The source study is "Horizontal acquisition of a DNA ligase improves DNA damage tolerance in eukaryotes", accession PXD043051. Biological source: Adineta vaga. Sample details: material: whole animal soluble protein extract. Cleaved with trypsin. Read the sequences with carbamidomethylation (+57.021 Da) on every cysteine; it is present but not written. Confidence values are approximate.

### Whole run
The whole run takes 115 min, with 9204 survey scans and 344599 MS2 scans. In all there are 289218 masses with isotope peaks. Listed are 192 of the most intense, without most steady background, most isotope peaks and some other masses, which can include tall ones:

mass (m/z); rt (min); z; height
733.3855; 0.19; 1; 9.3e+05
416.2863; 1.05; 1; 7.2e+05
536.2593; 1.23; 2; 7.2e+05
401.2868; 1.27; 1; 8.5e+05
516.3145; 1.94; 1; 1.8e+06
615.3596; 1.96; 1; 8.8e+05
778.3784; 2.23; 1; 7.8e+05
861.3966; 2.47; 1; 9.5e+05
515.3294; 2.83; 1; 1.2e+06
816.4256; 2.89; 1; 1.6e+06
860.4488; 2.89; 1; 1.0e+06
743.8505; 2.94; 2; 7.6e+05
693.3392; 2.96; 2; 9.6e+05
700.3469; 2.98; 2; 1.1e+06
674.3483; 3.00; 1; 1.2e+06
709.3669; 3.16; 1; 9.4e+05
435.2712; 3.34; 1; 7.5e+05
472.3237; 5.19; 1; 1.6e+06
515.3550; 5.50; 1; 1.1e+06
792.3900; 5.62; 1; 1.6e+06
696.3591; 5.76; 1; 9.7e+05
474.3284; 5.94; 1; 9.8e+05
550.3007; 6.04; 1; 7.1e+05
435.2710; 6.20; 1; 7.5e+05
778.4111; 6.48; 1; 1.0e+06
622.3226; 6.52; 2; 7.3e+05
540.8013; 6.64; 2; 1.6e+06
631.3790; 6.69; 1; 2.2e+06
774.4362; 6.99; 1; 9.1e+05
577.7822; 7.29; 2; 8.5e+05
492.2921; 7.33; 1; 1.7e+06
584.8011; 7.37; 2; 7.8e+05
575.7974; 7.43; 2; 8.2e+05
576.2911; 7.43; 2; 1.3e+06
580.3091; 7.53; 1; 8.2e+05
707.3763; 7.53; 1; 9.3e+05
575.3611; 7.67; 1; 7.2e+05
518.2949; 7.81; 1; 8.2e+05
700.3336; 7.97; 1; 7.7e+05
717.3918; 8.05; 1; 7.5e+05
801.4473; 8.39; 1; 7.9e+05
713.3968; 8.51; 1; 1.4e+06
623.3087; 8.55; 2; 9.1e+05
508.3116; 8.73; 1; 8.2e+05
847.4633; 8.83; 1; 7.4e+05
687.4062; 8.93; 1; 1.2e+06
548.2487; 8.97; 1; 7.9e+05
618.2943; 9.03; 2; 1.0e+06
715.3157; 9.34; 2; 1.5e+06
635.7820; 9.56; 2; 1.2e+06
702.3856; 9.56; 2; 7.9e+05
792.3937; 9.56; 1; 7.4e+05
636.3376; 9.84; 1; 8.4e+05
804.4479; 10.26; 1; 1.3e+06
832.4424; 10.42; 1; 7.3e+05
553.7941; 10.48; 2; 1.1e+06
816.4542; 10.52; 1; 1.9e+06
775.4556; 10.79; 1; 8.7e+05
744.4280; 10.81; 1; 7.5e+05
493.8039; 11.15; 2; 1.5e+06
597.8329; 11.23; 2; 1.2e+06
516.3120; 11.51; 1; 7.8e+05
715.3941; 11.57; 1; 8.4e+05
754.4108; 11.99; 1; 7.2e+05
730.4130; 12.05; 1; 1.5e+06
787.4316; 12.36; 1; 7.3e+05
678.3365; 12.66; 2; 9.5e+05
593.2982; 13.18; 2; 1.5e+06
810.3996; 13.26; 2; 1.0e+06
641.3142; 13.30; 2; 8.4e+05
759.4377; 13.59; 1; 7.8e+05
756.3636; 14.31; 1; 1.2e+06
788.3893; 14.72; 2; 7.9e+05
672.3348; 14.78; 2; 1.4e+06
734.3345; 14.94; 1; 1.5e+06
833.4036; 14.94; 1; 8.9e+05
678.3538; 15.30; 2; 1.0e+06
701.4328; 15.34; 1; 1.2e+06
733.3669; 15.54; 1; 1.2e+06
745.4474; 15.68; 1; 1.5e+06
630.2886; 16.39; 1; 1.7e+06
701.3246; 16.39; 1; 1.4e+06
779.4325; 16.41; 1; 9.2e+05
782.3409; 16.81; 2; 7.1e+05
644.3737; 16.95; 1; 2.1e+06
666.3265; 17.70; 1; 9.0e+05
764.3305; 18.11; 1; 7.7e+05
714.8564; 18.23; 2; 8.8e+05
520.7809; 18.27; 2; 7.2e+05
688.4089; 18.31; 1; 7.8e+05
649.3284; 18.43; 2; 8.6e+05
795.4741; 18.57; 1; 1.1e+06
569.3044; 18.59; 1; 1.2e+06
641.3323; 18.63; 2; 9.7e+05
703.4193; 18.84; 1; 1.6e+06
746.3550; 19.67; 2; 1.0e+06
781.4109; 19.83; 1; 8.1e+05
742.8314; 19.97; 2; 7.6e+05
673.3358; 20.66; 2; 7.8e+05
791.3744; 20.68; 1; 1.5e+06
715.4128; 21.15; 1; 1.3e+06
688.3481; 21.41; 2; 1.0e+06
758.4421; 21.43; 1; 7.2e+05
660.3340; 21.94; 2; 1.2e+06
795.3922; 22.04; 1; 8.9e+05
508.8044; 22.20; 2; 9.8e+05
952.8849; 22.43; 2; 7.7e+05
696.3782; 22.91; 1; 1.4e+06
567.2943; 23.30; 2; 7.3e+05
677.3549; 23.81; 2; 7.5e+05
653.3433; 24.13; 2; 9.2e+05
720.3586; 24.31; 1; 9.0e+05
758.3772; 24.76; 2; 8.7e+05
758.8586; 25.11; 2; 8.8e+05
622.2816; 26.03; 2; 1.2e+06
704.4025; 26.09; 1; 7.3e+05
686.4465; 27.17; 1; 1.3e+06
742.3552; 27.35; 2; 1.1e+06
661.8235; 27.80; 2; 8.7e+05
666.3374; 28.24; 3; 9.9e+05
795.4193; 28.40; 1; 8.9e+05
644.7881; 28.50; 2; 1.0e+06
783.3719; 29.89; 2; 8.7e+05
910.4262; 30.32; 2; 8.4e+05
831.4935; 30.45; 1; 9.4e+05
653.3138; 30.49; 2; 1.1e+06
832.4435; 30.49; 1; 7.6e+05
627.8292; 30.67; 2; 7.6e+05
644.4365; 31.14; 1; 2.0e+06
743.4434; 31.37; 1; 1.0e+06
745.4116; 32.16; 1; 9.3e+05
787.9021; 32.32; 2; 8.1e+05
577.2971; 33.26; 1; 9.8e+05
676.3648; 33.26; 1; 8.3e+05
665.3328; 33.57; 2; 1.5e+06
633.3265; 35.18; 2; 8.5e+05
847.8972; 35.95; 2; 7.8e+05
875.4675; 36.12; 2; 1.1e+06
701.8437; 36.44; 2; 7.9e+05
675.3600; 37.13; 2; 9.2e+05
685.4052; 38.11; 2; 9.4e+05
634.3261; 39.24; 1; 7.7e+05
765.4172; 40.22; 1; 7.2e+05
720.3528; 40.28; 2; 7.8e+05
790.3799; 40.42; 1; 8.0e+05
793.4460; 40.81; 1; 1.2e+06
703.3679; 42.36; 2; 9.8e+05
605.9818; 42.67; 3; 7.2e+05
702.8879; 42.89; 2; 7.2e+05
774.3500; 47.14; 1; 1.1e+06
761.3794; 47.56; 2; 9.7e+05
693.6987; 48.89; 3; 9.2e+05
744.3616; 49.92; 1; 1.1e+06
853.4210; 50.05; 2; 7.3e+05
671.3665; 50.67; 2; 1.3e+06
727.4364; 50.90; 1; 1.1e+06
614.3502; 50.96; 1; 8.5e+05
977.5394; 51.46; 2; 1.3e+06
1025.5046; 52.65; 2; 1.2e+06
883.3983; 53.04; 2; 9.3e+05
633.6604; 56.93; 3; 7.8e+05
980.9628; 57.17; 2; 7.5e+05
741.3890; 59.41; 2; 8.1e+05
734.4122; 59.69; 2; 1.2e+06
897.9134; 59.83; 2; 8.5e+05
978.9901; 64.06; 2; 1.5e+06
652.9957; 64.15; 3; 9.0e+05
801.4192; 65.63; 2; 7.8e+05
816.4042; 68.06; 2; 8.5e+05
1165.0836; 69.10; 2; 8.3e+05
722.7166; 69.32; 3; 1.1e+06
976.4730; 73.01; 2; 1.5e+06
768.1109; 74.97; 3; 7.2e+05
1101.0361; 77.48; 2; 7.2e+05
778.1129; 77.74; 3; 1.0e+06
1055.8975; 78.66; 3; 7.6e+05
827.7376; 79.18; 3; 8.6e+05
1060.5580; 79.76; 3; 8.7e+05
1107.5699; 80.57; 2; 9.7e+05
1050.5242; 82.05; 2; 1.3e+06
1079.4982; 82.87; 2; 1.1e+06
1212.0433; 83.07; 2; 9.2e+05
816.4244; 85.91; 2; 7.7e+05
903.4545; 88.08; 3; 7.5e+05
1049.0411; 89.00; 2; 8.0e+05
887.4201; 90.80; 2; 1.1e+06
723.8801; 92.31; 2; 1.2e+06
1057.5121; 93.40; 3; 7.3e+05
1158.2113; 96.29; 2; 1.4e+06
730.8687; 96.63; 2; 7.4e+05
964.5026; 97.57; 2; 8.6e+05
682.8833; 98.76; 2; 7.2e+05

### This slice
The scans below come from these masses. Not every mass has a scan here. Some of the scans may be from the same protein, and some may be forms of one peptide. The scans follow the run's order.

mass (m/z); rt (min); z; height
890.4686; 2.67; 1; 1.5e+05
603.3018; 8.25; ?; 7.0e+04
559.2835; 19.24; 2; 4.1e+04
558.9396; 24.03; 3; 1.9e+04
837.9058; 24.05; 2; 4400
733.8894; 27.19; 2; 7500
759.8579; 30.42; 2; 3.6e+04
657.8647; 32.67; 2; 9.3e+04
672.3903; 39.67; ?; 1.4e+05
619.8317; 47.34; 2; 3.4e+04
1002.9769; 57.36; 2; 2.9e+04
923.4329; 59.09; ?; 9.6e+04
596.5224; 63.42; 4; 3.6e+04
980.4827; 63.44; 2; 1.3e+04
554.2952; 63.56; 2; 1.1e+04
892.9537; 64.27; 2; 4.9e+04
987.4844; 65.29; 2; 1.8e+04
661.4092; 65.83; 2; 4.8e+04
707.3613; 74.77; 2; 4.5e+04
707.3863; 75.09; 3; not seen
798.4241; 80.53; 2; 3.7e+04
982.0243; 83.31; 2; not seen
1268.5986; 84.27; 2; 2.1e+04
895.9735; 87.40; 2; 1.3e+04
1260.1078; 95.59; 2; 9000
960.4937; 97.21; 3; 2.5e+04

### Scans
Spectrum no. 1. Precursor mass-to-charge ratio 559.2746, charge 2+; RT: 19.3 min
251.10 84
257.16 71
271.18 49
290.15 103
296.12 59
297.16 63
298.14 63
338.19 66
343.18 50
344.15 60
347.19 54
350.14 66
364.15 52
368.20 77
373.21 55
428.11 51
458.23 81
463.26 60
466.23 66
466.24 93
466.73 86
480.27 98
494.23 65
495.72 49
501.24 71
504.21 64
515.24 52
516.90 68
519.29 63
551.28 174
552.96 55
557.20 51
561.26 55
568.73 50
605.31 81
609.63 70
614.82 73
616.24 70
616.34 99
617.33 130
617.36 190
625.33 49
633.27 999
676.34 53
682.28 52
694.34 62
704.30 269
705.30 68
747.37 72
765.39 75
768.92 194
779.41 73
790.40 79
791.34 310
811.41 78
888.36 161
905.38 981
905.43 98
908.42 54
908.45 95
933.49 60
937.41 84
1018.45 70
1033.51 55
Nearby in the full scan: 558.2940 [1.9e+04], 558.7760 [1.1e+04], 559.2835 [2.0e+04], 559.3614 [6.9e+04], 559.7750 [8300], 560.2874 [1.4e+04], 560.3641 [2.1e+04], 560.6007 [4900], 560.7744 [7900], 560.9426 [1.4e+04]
Ranking:
1) VINSAPMDDR	90%
Source protein: Actin-related protein 2 (XAT740_LOCUS9577, A0A814BTI1, Adineta ricciae)
Assignments: {"y2": 290.15, "y5-NH3": 616.24, "y5": 633.27, "y6": 704.30, "y7": 791.34, "y8-NH3": 888.36, "y8": 905.38}

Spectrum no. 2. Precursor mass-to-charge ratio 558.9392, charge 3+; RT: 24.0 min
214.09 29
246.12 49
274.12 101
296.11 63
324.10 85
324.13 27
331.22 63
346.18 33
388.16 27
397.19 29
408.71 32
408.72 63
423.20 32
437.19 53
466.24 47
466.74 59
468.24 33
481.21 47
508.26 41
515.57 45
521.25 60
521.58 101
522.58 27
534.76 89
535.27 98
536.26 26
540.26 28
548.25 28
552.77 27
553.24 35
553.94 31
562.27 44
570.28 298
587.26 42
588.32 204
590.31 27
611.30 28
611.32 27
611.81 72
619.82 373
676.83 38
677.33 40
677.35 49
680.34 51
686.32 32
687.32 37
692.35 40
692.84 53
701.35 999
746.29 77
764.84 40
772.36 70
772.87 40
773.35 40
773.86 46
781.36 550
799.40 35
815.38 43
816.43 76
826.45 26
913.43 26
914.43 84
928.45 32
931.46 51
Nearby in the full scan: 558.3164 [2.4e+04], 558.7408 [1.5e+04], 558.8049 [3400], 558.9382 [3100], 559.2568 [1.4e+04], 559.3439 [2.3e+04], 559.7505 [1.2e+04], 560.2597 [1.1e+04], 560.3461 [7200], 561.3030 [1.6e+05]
Ranking:
1) LCYVAHDLDQERR	99%
Source protein: a variant or close relative of Actin-related protein 2 (XAT740_LOCUS9577, A0A814BTI1, Adineta ricciae)
Assignments: {"a2": 246.12, "b2": 274.12, "internal CY-CO": 296.11, "internal CY": 324.10, "internal AHD": 324.13, "y2": 331.22, "y6 2+": 408.72, "b3": 437.19, "y7 2+": 466.24, "internal HDLD": 481.21, "a4": 508.26, "y12 3+": 521.25, "y12 3+ isotope": 521.58, "y8 2+": 534.76, "y8 2+ isotope": 535.27, "b4": 536.26, "y9 2+": 570.28, "y4": 588.32, "y10-NH3 2+": 611.30, "y10 2+": 619.82, "y5-NH3": 686.32, "y11-H2O 2+": 692.35, "y11-NH3 2+": 692.84, "y11 2+": 701.35, "y12-H2O 2+": 772.36, "y12 2+": 781.36, "y6-NH3": 799.40, "y6": 816.43, "y7-NH3": 914.43, "y7": 931.46}

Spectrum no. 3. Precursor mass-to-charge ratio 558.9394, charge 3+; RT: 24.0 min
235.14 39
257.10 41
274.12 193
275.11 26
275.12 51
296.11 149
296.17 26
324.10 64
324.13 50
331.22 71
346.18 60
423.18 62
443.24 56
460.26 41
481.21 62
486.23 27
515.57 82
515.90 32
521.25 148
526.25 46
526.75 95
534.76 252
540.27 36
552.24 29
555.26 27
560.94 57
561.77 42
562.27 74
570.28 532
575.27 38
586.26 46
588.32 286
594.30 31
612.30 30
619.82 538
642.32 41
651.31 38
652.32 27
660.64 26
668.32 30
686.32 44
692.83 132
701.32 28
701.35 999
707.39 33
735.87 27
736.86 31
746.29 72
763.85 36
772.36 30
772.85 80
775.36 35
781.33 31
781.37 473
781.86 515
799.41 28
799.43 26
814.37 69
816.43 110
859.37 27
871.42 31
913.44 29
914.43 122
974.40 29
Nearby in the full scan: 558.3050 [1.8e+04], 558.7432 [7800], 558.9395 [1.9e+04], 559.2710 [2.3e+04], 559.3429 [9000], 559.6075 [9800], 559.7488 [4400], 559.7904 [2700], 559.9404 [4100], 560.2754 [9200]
The same precursor as scan 2 and at about the same time. Recurring here: scan 2's y4, y6, y8 2+, y9 2+, y10 2+, y11 2+, y12 2+ and y12 3+.
Ranking:
1) LCYVAHDLDQERR	99%
Source protein: a variant or close relative of Actin-related protein 2 (XAT740_LOCUS9577, A0A814BTI1, Adineta ricciae)
Assignments: {"b2": 274.12, "internal CY-CO": 296.11, "internal CY": 324.10, "internal AHD": 324.13, "y2": 331.22, "y3-NH3": 443.24, "y3": 460.26, "internal HDLD": 481.21, "y12 3+": 521.25, "y8-NH3 2+": 526.25, "y8 2+": 534.76, "y9-NH3 2+": 561.77, "y9 2+": 570.28, "y4": 588.32, "y10 2+": 619.82, "y5-NH3": 686.32, "y11-NH3 2+": 692.83, "y11 2+": 701.35, "y12-H2O 2+": 772.36, "y12-NH3 2+": 772.85, "y12 2+": 781.37, "y12 2+ isotope": 781.86, "y6-NH3": 799.41, "y6": 816.43, "b7": 859.37, "y7-H2O": 913.44, "y7-NH3": 914.43}

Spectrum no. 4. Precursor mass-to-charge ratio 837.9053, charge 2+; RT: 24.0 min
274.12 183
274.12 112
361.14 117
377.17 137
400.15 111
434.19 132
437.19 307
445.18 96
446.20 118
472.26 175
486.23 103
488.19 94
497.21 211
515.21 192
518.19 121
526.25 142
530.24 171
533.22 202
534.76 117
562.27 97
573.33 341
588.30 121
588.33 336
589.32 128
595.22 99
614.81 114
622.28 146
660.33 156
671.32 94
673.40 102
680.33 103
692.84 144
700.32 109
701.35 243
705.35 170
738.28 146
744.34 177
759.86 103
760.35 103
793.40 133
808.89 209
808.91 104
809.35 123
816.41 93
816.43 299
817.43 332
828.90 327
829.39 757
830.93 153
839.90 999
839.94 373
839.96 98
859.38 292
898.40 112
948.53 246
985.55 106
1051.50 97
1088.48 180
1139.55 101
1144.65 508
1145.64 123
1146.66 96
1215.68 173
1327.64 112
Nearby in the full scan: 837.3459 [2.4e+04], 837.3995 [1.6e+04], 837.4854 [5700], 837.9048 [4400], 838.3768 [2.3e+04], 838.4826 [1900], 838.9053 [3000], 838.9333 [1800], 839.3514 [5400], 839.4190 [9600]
The same neutral mass as scan 2, at another charge and at about the same time. The peaks in common include that scan's b2, b3, y4, y6, y8 2+ and y11 2+.
Ranking:
1) LCYVAHDLDQERR	99%
Source protein: a variant or close relative of Actin-related protein 2 (XAT740_LOCUS9577, A0A814BTI1, Adineta ricciae)
Assignments: {"b2": 274.12, "b3": 437.19, "y8-NH3 2+": 526.25, "y8 2+": 534.76, "y4": 588.33, "y11-NH3 2+": 692.84, "y11 2+": 701.35, "b6": 744.34, "y6": 816.43, "prec-H2O 2+": 828.90, "prec-NH3 2+": 829.39, "b7": 859.38, "y8-NH3": 1051.50, "y9": 1139.55}

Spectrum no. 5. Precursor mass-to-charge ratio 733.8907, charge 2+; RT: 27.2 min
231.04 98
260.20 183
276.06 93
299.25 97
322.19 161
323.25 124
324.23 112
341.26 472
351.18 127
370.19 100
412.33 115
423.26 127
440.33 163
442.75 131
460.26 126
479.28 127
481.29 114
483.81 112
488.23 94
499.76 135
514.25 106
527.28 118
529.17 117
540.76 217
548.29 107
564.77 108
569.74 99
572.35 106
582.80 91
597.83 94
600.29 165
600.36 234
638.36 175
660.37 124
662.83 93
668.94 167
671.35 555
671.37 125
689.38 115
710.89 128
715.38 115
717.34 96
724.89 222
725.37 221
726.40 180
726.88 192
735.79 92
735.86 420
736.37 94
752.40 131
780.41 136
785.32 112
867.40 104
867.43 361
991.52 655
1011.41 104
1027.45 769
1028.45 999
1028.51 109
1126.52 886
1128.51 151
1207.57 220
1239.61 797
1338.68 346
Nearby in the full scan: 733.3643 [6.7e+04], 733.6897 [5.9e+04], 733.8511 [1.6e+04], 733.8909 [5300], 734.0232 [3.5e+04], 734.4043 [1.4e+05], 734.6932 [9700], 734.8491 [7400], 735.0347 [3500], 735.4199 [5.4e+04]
Ranking:
1) KVIVCDNGTGYIK	99%
Source protein: Actin-related protein 2 (XAT740_LOCUS9577, A0A814BTI1, Adineta ricciae)
Assignments: {"y2": 260.20, "internal CD": 276.06, "b3-H2O": 323.25, "b3-NH3": 324.23, "b3": 341.26, "a4": 412.33, "y3": 423.26, "b4": 440.33, "b10-NH3 2+": 514.25, "b5": 600.36, "y6": 638.36, "b6": 715.38, "prec-H2O 2+": 724.89, "prec-NH3 2+": 725.37, "y7": 752.40, "y8": 867.43, "y9": 1027.45, "y10": 1126.52, "b11": 1207.57, "y11": 1239.61, "y12": 1338.68}

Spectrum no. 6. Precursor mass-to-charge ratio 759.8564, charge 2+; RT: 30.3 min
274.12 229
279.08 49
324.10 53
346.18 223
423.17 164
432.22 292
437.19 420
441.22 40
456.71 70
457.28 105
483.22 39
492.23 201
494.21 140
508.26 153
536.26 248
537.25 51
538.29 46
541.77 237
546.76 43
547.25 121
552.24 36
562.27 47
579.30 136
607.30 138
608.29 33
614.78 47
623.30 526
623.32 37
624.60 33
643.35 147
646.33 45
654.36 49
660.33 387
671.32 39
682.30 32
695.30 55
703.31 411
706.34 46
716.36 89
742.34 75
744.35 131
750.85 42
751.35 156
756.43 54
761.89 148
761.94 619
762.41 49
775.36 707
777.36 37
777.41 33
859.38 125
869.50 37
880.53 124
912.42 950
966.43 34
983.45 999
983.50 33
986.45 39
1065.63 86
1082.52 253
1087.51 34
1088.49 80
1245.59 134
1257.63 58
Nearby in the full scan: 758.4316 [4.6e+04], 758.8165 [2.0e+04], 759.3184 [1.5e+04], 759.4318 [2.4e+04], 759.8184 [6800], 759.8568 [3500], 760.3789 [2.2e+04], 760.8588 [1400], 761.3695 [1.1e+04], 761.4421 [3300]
Compared with scan 2, the neutral mass is about 156.10 Da lighter. Shared peaks include scan 2's b2, b3 and b4. Moved by the same mass, divided by the ion's charge: scan 2's y4 to 432.22 (y3 here), y6 to 660.33 (y5 here), y7 to 775.36 (y6 here), y8 2+ to 456.71 (y7 2+ here), y9 2+ to 492.23 (y8 2+ here).
Ranking:
1) LCYVAHDLDQER	99%
Source protein: Actin-related protein 2 (XAT740_LOCUS9577, A0A814BTI1, Adineta ricciae)
Assignments: {"b2": 274.12, "internal CY": 324.10, "internal CYV": 423.17, "y3": 432.22, "b3": 437.19, "y7 2+": 456.71, "y8-H2O 2+": 483.22, "y8 2+": 492.23, "internal CYVA": 494.21, "a4": 508.26, "b4": 536.26, "y9 2+": 541.77, "y4": 547.25, "a5": 579.30, "b5": 607.30, "y10-NH3 2+": 614.78, "y10 2+": 623.30, "y5": 660.33, "y11 2+": 703.31, "a6": 716.36, "b6": 744.35, "prec-H2O 2+": 750.85, "prec-NH3 2+": 751.35, "y6": 775.36, "b7": 859.38, "y7": 912.42, "y8-NH3": 966.43, "y8": 983.45, "y9": 1082.52, "y10": 1245.59}

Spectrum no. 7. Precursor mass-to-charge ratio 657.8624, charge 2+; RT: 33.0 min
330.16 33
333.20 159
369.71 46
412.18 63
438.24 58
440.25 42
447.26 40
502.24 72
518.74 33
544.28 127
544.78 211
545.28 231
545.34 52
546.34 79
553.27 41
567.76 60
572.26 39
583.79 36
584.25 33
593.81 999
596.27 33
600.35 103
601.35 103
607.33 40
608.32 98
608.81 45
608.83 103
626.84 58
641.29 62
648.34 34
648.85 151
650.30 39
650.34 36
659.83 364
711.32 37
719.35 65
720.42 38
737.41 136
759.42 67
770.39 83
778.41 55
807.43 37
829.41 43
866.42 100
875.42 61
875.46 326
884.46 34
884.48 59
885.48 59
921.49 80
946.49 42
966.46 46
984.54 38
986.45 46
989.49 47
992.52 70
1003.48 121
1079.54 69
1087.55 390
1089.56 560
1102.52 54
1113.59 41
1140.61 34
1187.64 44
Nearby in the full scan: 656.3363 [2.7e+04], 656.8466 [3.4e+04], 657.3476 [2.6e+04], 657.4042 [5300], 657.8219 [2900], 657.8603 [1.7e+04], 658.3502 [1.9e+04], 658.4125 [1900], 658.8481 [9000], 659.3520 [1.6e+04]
Ranking: unknown

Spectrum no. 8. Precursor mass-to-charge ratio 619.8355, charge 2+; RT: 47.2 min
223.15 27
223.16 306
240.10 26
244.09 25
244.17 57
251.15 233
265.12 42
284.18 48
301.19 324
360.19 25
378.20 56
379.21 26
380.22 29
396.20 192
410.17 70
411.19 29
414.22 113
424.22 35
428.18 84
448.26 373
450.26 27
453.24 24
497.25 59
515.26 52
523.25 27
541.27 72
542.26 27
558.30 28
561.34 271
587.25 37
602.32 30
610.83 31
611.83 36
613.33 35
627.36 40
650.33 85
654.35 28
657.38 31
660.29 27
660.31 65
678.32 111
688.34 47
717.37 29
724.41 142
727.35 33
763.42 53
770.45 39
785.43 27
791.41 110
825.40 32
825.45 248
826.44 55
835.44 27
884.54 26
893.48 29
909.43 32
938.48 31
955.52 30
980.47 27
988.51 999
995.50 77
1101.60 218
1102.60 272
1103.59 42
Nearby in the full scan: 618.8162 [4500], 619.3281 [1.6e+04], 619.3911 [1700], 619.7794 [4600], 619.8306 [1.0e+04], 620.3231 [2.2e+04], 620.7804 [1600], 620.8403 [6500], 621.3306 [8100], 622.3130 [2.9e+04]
Ranking:
1) HIYTYLFGPK	99%
Source protein: Actin-related protein 2 (XAT740_LOCUS9577, A0A814BTI1, Adineta ricciae)
Assignments: {"a2": 223.16, "y2": 244.17, "b2": 251.15, "internal YT": 265.12, "y3": 301.19, "b6 2+": 396.20, "internal YTY-H2O": 410.17, "b3": 414.22, "internal YLF": 424.22, "internal YTY": 428.18, "y4": 448.26, "b4-H2O": 497.25, "b4": 515.26, "internal IYTY": 541.27, "y5": 561.34, "prec-H2O 2+": 610.83, "a5": 650.33, "b5-H2O": 660.31, "b5": 678.32, "y6": 724.41, "a6": 763.42, "b6": 791.41, "y7": 825.45, "b7": 938.48, "y8": 988.51, "b8": 995.50, "y9": 1101.60, "y9 isotope": 1102.60}

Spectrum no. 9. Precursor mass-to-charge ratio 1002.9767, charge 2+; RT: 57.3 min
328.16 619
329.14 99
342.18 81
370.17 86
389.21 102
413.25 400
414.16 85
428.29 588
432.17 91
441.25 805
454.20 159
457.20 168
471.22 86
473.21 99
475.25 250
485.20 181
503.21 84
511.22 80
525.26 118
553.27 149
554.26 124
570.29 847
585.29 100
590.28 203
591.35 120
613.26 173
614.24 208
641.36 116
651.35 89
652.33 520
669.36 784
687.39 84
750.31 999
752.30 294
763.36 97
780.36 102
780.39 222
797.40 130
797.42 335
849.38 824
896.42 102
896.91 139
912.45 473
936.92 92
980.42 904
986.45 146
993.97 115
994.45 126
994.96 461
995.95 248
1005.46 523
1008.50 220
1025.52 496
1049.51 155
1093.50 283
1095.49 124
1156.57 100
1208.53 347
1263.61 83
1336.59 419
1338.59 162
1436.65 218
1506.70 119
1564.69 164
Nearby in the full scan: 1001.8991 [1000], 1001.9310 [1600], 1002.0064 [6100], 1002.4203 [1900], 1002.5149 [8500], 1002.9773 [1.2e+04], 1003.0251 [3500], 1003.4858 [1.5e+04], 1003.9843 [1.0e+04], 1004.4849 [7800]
Ranking:
1) VNNIEVQDIMVCDEAQK	99%
Source protein: Actin-related protein 2 (XAT740_LOCUS9577, A0A814BTI1, Adineta ricciae)
Assignments: {"b3": 328.16, "internal NNI": 342.18, "a4": 413.25, "b4": 441.25, "internal NNIE": 471.22, "y4": 475.25, "b5-NH3": 553.27, "b5": 570.29, "y5": 590.28, "a6": 641.36, "b6-H2O": 651.35, "b6-NH3": 652.33, "b6": 669.36, "y6": 750.31, "b7-NH3": 780.39, "b7": 797.42, "y7": 849.38, "y15 2+": 896.42, "b8": 912.45, "y8": 980.42, "prec-H2O 2+": 993.97, "prec-NH3 2+": 994.45, "b9-NH3": 1008.50, "b9": 1025.52, "y9": 1093.50, "b10": 1156.57, "y10": 1208.53, "y11": 1336.59, "y13": 1564.69}

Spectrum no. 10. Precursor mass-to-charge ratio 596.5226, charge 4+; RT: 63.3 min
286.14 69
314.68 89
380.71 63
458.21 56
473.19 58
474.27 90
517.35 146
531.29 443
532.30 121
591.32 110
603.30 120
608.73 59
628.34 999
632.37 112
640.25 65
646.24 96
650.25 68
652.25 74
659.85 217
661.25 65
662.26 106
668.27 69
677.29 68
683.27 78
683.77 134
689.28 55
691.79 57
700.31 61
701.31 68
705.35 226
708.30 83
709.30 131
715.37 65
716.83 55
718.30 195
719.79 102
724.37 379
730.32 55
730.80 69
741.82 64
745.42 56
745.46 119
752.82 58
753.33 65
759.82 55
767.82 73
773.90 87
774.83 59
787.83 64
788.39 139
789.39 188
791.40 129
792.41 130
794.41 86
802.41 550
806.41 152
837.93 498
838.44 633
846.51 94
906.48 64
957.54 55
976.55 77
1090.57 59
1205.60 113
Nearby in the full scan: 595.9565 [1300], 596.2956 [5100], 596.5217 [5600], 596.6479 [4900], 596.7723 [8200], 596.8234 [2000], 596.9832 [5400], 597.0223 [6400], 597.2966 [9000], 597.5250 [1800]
Ranking: no reliable match

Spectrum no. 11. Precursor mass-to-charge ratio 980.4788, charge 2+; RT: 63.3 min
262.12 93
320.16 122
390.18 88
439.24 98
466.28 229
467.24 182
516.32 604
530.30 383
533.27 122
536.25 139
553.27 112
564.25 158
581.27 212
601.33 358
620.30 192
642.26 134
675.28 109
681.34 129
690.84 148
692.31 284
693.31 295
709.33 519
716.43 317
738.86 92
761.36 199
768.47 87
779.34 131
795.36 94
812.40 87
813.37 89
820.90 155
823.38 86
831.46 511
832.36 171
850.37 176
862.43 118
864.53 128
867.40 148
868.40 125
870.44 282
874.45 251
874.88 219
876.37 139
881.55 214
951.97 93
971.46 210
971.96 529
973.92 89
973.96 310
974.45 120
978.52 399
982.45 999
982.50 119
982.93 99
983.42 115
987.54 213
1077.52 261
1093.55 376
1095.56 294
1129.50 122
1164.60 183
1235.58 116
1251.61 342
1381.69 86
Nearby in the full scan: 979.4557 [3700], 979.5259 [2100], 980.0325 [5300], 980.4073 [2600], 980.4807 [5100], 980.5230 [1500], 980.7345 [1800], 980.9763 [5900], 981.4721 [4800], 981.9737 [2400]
Ranking:
1) GYVFNQSADFDTVQQIK	99%
Source protein: a variant or close relative of Actin-related protein 2 (XAT740_LOCUS9577, A0A814BTI1, Adineta ricciae)
Assignments: {"internal FN": 262.12, "b3": 320.16, "internal FNQ": 390.18, "a4": 439.24, "b4": 467.24, "y4": 516.32, "b5-NH3": 564.25, "b5": 581.27, "y12-H2O 2+": 681.34, "b6-NH3": 692.31, "b6": 709.33, "y6": 716.43, "y13-NH3 2+": 738.86, "b7-NH3": 779.34, "y14-NH3 2+": 812.40, "y14 2+": 820.90, "y7": 831.46, "b8-NH3": 850.37, "b8": 867.40, "y15 2+": 870.44, "y16 2+": 951.97, "prec-H2O 2+": 971.46, "prec-NH3 2+": 971.96, "y8": 978.52, "y9": 1093.55, "b10": 1129.50, "y10": 1164.60, "y11": 1251.61}

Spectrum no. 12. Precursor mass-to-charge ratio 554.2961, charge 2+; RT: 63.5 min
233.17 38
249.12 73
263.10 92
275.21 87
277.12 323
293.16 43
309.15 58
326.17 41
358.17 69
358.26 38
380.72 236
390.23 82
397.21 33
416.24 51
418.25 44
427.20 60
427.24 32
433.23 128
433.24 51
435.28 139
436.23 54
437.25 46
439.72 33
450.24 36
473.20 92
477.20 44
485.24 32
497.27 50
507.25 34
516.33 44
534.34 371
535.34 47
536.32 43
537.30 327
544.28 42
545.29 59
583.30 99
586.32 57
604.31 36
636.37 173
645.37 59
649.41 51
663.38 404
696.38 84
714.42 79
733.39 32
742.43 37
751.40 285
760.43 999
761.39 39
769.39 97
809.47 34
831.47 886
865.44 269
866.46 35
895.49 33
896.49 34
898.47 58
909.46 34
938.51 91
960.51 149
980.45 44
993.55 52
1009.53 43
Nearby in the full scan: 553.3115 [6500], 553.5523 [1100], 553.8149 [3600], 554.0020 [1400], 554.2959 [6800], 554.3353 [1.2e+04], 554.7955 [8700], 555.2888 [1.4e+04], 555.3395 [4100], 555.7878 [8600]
Ranking:
1) FEAPEVLFR	99%
Source protein: Actin-related protein 2 (XAT740_LOCUS9577, A0A814BTI1, Adineta ricciae)
Assignments: {"a2": 249.12, "b2": 277.12, "y6 2+": 380.72, "internal APEV": 397.21, "y7 2+": 416.24, "y3-NH3": 418.25, "b4-H2O": 427.20, "y3": 435.28, "y4-H2O": 516.33, "y4": 534.34, "prec-H2O 2+": 545.29, "internal PEVLF": 586.32, "y5-H2O": 645.37, "y5": 663.38, "y6-H2O": 742.43, "y6": 760.43, "y7": 831.47, "y8": 960.51}

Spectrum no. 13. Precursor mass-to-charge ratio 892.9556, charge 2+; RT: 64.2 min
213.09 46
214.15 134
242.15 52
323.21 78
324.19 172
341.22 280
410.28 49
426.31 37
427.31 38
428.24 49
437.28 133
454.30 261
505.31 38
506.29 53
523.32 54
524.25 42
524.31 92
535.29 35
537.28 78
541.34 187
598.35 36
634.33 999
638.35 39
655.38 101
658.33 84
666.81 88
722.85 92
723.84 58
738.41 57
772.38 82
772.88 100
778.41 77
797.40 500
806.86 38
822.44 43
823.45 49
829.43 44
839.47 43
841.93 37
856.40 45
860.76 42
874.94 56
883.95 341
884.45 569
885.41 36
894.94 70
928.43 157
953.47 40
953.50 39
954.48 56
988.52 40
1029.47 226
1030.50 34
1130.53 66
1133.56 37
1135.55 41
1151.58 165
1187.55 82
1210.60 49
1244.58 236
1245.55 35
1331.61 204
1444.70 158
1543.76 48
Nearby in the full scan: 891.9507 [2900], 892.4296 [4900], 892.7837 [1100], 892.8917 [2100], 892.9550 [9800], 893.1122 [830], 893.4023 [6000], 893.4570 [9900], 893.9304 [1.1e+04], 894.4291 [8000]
Ranking:
1) QIVLSGGTTMYPGFGTR	99%
Source protein: Actin-related protein 2 (XAT740_LOCUS9577, A0A814BTI1, Adineta ricciae)
Assignments: {"a2": 214.15, "b2": 242.15, "b3-H2O": 323.21, "b3-NH3": 324.19, "b3": 341.22, "a4": 426.31, "b4-NH3": 437.28, "b4": 454.30, "b5-H2O": 523.32, "b5-NH3": 524.31, "y5": 537.28, "b5": 541.34, "b6": 598.35, "y6": 634.33, "b7-NH3": 638.35, "b7": 655.38, "y14 2+": 722.85, "b8-H2O": 738.41, "y15 2+": 772.38, "y15 2+ isotope": 772.88, "y7": 797.40, "b9-H2O": 839.47, "prec-H2O 2+": 883.95, "prec-NH3 2+": 884.45, "y8": 928.43, "b10": 988.52, "y9": 1029.47, "y10": 1130.53, "b11-H2O": 1133.56, "b11": 1151.58, "y11": 1187.55, "y12": 1244.58, "y13": 1331.61, "y14": 1444.70, "y15": 1543.76}

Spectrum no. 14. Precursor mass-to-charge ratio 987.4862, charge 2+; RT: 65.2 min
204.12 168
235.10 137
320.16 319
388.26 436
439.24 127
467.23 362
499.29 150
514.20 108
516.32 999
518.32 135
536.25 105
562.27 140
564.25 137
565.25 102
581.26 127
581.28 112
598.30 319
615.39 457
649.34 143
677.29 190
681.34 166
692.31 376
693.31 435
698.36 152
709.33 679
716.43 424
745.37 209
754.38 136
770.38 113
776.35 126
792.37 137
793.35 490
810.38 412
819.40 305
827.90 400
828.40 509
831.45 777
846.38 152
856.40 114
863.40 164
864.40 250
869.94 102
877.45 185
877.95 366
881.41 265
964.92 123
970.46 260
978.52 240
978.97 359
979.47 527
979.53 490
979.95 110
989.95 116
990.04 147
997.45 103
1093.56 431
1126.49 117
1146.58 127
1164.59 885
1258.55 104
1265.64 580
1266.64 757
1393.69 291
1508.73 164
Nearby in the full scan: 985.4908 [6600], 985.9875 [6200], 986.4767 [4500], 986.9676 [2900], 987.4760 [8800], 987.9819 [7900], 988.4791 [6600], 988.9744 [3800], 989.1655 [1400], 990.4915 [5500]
Ranking:
1) GYVFNQTADFDTVQQIK	99%
Source protein: Actin-related protein 2 (XAT740_LOCUS9577, A0A814BTI1, Adineta ricciae)
Assignments: {"b3": 320.16, "y3": 388.26, "a4": 439.24, "b4": 467.23, "y4-NH3": 499.29, "y4": 516.32, "b5-NH3": 564.25, "b5": 581.28, "y5": 615.39, "a6": 681.34, "b6-NH3": 692.31, "b6": 709.33, "y6": 716.43, "y13-H2O 2+": 745.37, "y13 2+": 754.38, "b7-H2O": 792.37, "b7-NH3": 793.35, "b7": 810.38, "y14-NH3 2+": 819.40, "y14 2+": 827.90, "y14 2+ isotope": 828.40, "y7": 831.45, "b8-H2O": 863.40, "b8-NH3": 864.40, "y15 2+": 877.45, "y15 2+ isotope": 877.95, "b8": 881.41, "y8": 978.52, "prec-NH3 2+": 978.97, "prec-NH3 2+ isotope": 979.47, "y9": 1093.56, "b10-NH3": 1126.49, "y10-H2O": 1146.58, "y10": 1164.59, "b11": 1258.55, "y11": 1265.64, "y11 isotope": 1266.64, "y12": 1393.69}

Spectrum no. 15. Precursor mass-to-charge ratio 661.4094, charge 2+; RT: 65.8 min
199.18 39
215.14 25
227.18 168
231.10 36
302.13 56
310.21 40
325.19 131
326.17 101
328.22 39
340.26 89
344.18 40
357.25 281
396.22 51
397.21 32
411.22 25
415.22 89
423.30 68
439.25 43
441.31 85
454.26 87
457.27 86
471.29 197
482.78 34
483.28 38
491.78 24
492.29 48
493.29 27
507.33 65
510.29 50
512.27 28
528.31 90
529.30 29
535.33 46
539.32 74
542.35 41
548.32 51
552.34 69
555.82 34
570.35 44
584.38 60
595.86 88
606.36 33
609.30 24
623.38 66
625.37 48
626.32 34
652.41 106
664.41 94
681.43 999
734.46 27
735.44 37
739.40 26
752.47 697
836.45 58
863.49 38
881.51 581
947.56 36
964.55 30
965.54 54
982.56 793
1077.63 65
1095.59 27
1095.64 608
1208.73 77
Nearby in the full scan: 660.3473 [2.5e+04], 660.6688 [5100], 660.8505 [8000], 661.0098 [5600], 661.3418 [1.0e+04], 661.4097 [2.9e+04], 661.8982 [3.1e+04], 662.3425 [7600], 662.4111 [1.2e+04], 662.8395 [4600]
Ranking:
1) ILLTEAPLNPIK	99%
Source protein: Actin-related protein 2 (XAT740_LOCUS9577, A0A814BTI1, Adineta ricciae)
Assignments: {"a2": 199.18, "internal LT": 215.14, "b2": 227.18, "internal TE": 231.10, "internal TEA": 302.13, "internal LLT-H2O": 310.21, "internal PLN": 325.19, "internal LTE-H2O": 326.17, "internal LLT": 328.22, "b3": 340.26, "internal LTE": 344.18, "y3": 357.25, "internal APLN": 396.22, "internal EAPL": 411.22, "internal LTEA": 415.22, "b4-H2O": 423.30, "b4": 441.31, "y4-NH3": 454.26, "internal LLTE": 457.27, "y4": 471.29, "y9-H2O 2+": 482.78, "y9-H2O 2+ isotope": 483.28, "y9 2+": 491.78, "internal PLNPI": 535.33, "y10-H2O 2+": 539.32, "y10 2+": 548.32, "b5-H2O": 552.34, "b5": 570.35, "y5": 584.38, "y11-H2O 2+": 595.86, "b6-H2O": 623.38, "prec-H2O 2+": 652.41, "y6-NH3": 664.41, "y6": 681.43, "y7-NH3": 735.44, "y7": 752.47, "y8-H2O": 863.49, "y8": 881.51, "b9-H2O": 947.56, "y9-H2O": 964.55, "y9": 982.56, "y10-H2O": 1077.63, "y10": 1095.64, "y11": 1208.73}

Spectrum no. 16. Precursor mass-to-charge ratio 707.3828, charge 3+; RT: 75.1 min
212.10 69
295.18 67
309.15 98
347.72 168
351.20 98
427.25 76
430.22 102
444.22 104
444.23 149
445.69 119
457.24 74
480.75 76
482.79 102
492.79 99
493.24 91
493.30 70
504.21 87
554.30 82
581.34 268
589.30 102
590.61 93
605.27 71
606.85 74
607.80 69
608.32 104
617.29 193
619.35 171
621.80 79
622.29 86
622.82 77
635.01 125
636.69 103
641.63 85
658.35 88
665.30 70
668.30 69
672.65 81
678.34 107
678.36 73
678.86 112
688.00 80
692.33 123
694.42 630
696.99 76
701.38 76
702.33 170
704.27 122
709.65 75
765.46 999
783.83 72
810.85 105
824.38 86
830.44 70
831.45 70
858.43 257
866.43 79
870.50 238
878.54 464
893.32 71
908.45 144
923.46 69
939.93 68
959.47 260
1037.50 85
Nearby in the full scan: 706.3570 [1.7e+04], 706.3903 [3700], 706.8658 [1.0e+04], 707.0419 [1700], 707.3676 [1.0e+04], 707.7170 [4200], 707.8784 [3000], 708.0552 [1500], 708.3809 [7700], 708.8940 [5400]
Ranking:
1) RLALDTTVLVESYTLPDGR at M+1	65%
Source protein: a variant or close relative of Actin-related protein 2 (XAT740_LOCUS9577, A0A814BTI1, Adineta ricciae), if the peptide is right
Assignments: {"y4": 444.22, "y6": 658.35, "b8": 870.50, "y8": 908.45, "y9": 1037.50}

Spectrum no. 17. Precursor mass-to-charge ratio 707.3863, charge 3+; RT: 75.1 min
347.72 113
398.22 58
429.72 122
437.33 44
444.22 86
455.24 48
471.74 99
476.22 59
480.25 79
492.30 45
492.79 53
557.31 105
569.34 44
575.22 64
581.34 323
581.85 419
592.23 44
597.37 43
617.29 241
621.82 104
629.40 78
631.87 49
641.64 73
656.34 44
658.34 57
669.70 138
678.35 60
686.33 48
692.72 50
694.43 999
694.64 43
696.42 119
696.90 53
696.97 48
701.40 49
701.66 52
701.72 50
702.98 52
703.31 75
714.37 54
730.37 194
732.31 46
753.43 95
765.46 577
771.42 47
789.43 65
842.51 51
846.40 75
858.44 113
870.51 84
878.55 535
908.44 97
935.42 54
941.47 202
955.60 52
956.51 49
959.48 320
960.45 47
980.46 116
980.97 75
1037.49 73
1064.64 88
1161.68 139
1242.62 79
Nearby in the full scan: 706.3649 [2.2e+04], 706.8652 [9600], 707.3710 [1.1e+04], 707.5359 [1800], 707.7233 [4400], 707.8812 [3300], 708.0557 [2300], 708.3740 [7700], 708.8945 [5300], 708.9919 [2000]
Ranking:
1) RLALDTTVLVESYTLPDGR at M+1	85%
Source protein: a variant or close relative of Actin-related protein 2 (XAT740_LOCUS9577, A0A814BTI1, Adineta ricciae)
Assignments: {"y4": 444.22, "b9 2+": 492.30, "y5": 557.31, "b5": 569.34, "y6": 658.34, "b7-H2O": 753.43, "b7": 771.42, "a8": 842.51, "b8": 870.51, "y8": 908.44, "y9": 1037.49, "b10-H2O": 1064.64}

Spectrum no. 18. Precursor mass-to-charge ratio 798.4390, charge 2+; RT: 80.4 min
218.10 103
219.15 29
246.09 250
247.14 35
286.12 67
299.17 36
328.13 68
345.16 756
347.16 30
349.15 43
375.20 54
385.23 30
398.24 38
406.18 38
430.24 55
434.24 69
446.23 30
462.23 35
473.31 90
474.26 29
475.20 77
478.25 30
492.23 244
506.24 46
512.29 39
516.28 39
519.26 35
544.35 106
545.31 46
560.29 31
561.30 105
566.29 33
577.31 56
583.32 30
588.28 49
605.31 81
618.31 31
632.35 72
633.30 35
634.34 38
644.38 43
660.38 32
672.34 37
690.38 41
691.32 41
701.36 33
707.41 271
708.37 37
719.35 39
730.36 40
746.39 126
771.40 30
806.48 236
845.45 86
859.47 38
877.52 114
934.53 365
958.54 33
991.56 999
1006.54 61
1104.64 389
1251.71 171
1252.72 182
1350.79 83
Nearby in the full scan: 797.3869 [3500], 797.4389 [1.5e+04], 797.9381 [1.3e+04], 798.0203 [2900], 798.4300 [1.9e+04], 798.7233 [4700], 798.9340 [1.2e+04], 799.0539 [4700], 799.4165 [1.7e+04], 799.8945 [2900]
Ranking:
1) NMVFLGGAVYANLVK	99%
Source protein: Actin-related protein 2 (XAT740_LOCUS9577, A0A814BTI1, Adineta ricciae)
Assignments: {"a2": 218.10, "b2": 246.09, "internal VF": 247.14, "internal ANL": 299.17, "b3-NH3": 328.13, "b3": 345.16, "internal YAN": 349.15, "internal FLGG": 375.20, "internal ANLV": 398.24, "internal YANL": 462.23, "y4": 473.31, "b4-NH3": 475.20, "b4": 492.23, "y5": 544.35, "b5-NH3": 588.28, "b5": 605.31, "y6-NH3": 690.38, "y6": 707.41, "b7": 719.35, "y7": 806.48, "y8": 877.52, "y9": 934.53, "y10": 991.56, "y11": 1104.64, "y12": 1251.71, "y12 isotope": 1252.72, "y13": 1350.79}

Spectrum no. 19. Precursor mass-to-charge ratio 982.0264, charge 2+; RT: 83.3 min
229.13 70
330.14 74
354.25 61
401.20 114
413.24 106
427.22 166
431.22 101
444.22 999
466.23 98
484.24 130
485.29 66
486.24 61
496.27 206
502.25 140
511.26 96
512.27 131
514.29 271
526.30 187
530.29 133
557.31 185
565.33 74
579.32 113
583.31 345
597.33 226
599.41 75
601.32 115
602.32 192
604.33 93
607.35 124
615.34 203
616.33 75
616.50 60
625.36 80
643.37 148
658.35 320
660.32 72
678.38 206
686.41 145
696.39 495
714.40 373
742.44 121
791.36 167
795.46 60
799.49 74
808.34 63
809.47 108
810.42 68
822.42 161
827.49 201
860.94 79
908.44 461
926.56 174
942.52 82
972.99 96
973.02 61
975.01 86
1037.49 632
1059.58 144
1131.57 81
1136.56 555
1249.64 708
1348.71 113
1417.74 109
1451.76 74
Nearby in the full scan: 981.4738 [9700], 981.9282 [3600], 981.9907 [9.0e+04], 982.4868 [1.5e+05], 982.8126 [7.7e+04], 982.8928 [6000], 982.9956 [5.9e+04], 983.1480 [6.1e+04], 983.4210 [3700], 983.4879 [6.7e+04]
Ranking:
1) LALDTTVLVESYTLPDGR	99%
Source protein: Actin-related protein 2 (XAT740_LOCUS9577, A0A814BTI1, Adineta ricciae)
Assignments: {"y3-NH3": 330.14, "internal ALDT": 401.20, "b4": 413.24, "internal TLPD": 427.22, "internal LDTT": 431.22, "y4": 444.22, "b5-H2O": 496.27, "b5": 514.29, "y5": 557.31, "b6-H2O": 597.33, "b6": 615.34, "y11-H2O 2+": 616.33, "y6": 658.35, "a7": 686.41, "b7-H2O": 696.39, "b7": 714.40, "a8": 799.49, "b8-H2O": 809.47, "b8": 827.49, "y8": 908.44, "b9": 926.56, "prec-H2O 2+": 973.02, "y9": 1037.49, "y10": 1136.56, "y11": 1249.64, "y12": 1348.71}

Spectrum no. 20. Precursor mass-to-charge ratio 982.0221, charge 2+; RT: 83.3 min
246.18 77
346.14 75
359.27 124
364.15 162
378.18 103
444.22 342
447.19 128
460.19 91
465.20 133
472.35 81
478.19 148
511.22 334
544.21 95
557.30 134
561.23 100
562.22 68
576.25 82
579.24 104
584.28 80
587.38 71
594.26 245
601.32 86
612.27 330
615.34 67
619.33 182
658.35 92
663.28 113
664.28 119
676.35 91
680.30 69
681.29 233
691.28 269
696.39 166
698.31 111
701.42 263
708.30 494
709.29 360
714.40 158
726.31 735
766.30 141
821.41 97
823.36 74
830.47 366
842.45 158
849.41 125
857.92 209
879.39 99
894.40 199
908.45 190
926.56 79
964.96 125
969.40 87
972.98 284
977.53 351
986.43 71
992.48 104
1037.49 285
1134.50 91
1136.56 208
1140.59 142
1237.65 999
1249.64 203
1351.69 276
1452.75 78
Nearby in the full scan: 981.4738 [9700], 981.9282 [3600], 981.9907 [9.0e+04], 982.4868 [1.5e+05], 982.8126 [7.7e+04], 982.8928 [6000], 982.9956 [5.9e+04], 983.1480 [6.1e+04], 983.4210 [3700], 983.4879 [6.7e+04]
The same precursor as scan 19 and at about the same time. Recurring here: that scan's b9, y4, y5, y6, y8, y9, y10 and y11.
Ranking:
1) LALDTTVLVESYTLPDGR	99%
Source protein: Actin-related protein 2 (XAT740_LOCUS9577, A0A814BTI1, Adineta ricciae)
Assignments: {"y4": 444.22, "y5": 557.30, "b6": 615.34, "y6": 658.35, "b7-H2O": 696.39, "b7": 714.40, "y7": 821.41, "y8": 908.45, "b9": 926.56, "y9": 1037.49, "y10": 1136.56, "y11": 1249.64}

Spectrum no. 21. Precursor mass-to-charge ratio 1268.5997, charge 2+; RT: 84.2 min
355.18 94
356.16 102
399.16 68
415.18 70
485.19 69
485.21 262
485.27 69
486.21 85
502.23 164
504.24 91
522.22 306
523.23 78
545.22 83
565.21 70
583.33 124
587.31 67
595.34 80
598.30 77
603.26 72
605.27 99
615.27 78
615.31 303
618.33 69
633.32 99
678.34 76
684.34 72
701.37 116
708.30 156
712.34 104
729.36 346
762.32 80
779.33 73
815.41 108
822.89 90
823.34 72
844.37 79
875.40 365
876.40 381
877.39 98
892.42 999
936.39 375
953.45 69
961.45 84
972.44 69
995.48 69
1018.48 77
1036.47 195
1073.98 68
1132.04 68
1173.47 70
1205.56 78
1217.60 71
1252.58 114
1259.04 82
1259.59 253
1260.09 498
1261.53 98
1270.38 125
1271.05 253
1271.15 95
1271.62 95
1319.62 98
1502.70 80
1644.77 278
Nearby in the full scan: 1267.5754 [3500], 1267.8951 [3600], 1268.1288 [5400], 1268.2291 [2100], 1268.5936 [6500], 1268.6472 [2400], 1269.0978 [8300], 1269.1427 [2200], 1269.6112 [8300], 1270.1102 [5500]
Ranking:
1) QMLEINYPVENGIVNNWEDMK	90%
Source protein: Actin-related protein 2 (XAT740_LOCUS9577, A0A814BTI1, Adineta ricciae)
Assignments: {"b3-H2O": 355.18, "b3-NH3": 356.16, "b4-NH3": 485.21, "b4": 502.23, "y4": 522.22, "b5-NH3": 598.30, "b5": 615.31, "y5": 708.30, "b6-NH3": 712.34, "b6": 729.36, "y14 2+": 822.89, "b7-NH3": 875.40, "b7-NH3 isotope": 876.40, "b7": 892.42, "y7": 936.39, "y16 2+": 961.45, "b8-NH3": 972.44, "y18-NH3 2+": 1073.98, "y10": 1205.56, "b10": 1217.60, "prec-H2O 2+": 1259.59, "prec-NH3 2+": 1260.09, "y11": 1319.62, "y14": 1644.77}

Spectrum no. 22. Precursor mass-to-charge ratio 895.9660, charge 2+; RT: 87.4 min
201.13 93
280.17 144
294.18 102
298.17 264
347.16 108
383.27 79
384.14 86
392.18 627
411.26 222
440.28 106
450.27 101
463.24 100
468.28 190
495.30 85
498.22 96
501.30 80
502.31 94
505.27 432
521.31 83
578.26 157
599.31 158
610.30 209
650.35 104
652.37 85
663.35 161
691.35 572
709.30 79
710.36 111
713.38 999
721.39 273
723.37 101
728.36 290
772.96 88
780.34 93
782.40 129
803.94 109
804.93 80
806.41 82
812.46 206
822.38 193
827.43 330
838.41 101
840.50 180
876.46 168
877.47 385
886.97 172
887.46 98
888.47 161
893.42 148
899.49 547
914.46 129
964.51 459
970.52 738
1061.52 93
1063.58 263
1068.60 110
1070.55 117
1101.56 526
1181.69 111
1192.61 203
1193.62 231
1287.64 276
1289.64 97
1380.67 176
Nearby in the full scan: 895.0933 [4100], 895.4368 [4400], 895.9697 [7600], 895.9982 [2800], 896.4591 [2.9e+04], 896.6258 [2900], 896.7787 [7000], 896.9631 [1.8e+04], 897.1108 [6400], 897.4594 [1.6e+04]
Ranking:
1) PSLLGMEVSGVAEQVFK	99%
Source protein: Actin-related protein 2 (XAT740_LOCUS9577, A0A814BTI1, Adineta ricciae)
Assignments: {"b3-H2O": 280.17, "y2": 294.18, "b3": 298.17, "a4": 383.27, "b4": 411.26, "a5": 440.28, "b5-H2O": 450.27, "b5": 468.28, "y4": 521.31, "b6": 599.31, "y5": 650.35, "b7-H2O": 710.36, "y6": 721.39, "b7": 728.36, "y15 2+": 803.94, "b8": 827.43, "y8": 877.47, "prec-H2O 2+": 886.97, "prec-NH3 2+": 887.46, "b9": 914.46, "y9": 964.51, "y10": 1063.58, "b11": 1070.55, "y11": 1192.61, "y11 isotope": 1193.62, "y13": 1380.67}

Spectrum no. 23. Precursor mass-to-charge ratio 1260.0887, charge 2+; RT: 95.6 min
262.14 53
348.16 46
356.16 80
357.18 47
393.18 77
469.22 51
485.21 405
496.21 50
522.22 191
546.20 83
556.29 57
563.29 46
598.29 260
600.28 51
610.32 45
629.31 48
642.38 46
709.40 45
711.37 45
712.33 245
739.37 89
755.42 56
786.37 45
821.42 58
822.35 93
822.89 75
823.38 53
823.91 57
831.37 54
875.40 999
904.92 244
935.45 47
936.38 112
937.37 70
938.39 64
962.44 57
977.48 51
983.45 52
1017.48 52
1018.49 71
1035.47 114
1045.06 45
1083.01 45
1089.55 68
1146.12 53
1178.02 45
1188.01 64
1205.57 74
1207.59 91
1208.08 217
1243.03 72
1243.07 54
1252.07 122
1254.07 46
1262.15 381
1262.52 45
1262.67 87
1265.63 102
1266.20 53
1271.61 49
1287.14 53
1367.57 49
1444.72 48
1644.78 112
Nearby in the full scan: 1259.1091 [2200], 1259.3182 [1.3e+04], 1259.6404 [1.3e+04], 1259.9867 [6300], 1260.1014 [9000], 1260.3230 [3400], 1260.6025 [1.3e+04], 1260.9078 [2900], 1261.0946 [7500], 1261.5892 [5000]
Against scan 21, this peptide measures about 17.02 Da lighter. Recurring here: scan 21's y4, y7, y10, y14 and y14 2+. Moved by the same mass: that scan's b4 to 485.21, b5 to 598.29, b6 to 712.33, b7 to 875.40.
Ranking:
1) (pyro)-QMLEINYPVENGIVNNWEDMK	98%
Source protein: Actin-related protein 2 (XAT740_LOCUS9577, A0A814BTI1, Adineta ricciae)
Assignments: {"b3": 356.16, "internal EIN": 357.18, "y3": 393.18, "b4": 485.21, "y4": 522.22, "b5": 598.29, "internal PVENGI": 610.32, "b6": 712.33, "y6": 822.35, "y14 2+": 822.89, "b7": 875.40, "y7": 936.38, "y8": 1035.47, "y10": 1205.57, "y14": 1644.78}

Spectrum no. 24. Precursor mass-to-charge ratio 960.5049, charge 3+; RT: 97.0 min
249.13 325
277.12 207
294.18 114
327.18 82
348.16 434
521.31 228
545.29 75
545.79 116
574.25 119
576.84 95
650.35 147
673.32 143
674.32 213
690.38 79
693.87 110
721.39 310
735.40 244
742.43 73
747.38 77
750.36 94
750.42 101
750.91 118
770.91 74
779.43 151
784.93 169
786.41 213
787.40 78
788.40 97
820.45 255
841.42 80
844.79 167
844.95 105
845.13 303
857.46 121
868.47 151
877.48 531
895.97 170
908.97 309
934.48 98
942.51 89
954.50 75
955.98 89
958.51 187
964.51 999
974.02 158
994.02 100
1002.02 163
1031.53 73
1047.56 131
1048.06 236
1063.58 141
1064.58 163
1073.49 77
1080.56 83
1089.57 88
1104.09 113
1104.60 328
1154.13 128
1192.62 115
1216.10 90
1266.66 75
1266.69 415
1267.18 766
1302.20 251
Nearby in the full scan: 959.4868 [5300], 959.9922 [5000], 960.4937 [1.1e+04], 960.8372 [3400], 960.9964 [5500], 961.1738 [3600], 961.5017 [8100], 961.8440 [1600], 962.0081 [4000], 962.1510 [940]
Compared with scan 22, this peptide measures about 1088.58 Da heavier. Recurring here: that scan's y2, y4, y5, y6, y8, y9, y10 and y11.
Ranking:
1) FEAPEVLFRPSLLGMEVSGVAEQVFK	99%
Source protein: Actin-related protein 2 (XAT740_LOCUS9577, A0A814BTI1, Adineta ricciae)
Assignments: {"a2": 249.13, "b2": 277.12, "y2": 294.18, "b3": 348.16, "y4": 521.31, "b9 2+": 545.29, "b5": 574.25, "y5": 650.35, "b6": 673.32, "b12 2+": 693.87, "y6": 721.39, "y14 2+": 747.38, "b13 2+": 750.42, "b13 2+ isotope": 750.91, "b7": 786.41, "y7": 820.45, "y23 3+": 844.79, "y23 3+ isotope": 845.13, "y24 3+": 868.47, "y8": 877.48, "y17 2+": 895.97, "b16 2+": 908.97, "prec-H2O 3+": 954.50, "b17 2+": 958.51, "y9": 964.51, "y18 2+": 974.02, "b18 2+": 1002.02, "y19 2+": 1047.56, "y19 2+ isotope": 1048.06, "y10": 1063.58, "y10 isotope": 1064.58, "b9": 1089.57, "y20 2+": 1104.09, "y11": 1192.62, "y23 2+": 1266.69, "y23 2+ isotope": 1267.18, "y24 2+": 1302.20}

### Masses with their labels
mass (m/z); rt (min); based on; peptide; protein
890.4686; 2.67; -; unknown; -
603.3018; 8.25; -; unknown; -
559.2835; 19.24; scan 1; VINSAPMDDR; Actin-related protein 2 (A0A814BTI1)
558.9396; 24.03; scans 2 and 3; LCYVAHDLDQERR; a variant or close relative of Actin-related protein 2 (A0A814BTI1)
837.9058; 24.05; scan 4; LCYVAHDLDQERR; a variant or close relative of Actin-related protein 2 (A0A814BTI1)
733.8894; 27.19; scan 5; KVIVCDNGTGYIK; Actin-related protein 2 (A0A814BTI1)
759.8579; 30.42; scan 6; LCYVAHDLDQER; Actin-related protein 2 (A0A814BTI1)
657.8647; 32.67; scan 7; unknown; -
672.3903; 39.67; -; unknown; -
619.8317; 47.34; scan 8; HIYTYLFGPK; Actin-related protein 2 (A0A814BTI1)
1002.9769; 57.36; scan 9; VNNIEVQDIMVCDEAQK; Actin-related protein 2 (A0A814BTI1)
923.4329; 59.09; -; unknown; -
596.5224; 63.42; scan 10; unknown; -
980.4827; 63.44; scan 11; GYVFNQSADFDTVQQIK; a variant or close relative of Actin-related protein 2 (A0A814BTI1)
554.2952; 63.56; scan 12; FEAPEVLFR; Actin-related protein 2 (A0A814BTI1)
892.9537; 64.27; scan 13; QIVLSGGTTMYPGFGTR; Actin-related protein 2 (A0A814BTI1)
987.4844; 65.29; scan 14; GYVFNQTADFDTVQQIK; Actin-related protein 2 (A0A814BTI1)
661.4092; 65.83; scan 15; ILLTEAPLNPIK; Actin-related protein 2 (A0A814BTI1)
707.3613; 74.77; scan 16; RLALDTTVLVESYTLPDGR at M+1 (uncertain); a variant or close relative of Actin-related protein 2 (A0A814BTI1), if the peptide is right
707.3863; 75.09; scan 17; RLALDTTVLVESYTLPDGR at M+1; a variant or close relative of Actin-related protein 2 (A0A814BTI1)
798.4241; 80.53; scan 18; NMVFLGGAVYANLVK; Actin-related protein 2 (A0A814BTI1)
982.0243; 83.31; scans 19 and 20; LALDTTVLVESYTLPDGR; Actin-related protein 2 (A0A814BTI1)
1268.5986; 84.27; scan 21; QMLEINYPVENGIVNNWEDMK; Actin-related protein 2 (A0A814BTI1)
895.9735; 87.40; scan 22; PSLLGMEVSGVAEQVFK; Actin-related protein 2 (A0A814BTI1)
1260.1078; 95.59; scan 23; (pyro)-QMLEINYPVENGIVNNWEDMK; Actin-related protein 2 (A0A814BTI1)
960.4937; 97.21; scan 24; FEAPEVLFRPSLLGMEVSGVAEQVFK; Actin-related protein 2 (A0A814BTI1)

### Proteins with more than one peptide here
- Scans 1, 2, 3, 4, 5, 6, 8, 9, 11, 12, 13, 14, 15, 17, 18, 19, 20, 21, 22, 23 and 24: 17 peptides of Actin-related protein 2 (XAT740_LOCUS9577, A0A814BTI1, Adineta ricciae) or of its close relatives. Scan 16 may belong here too.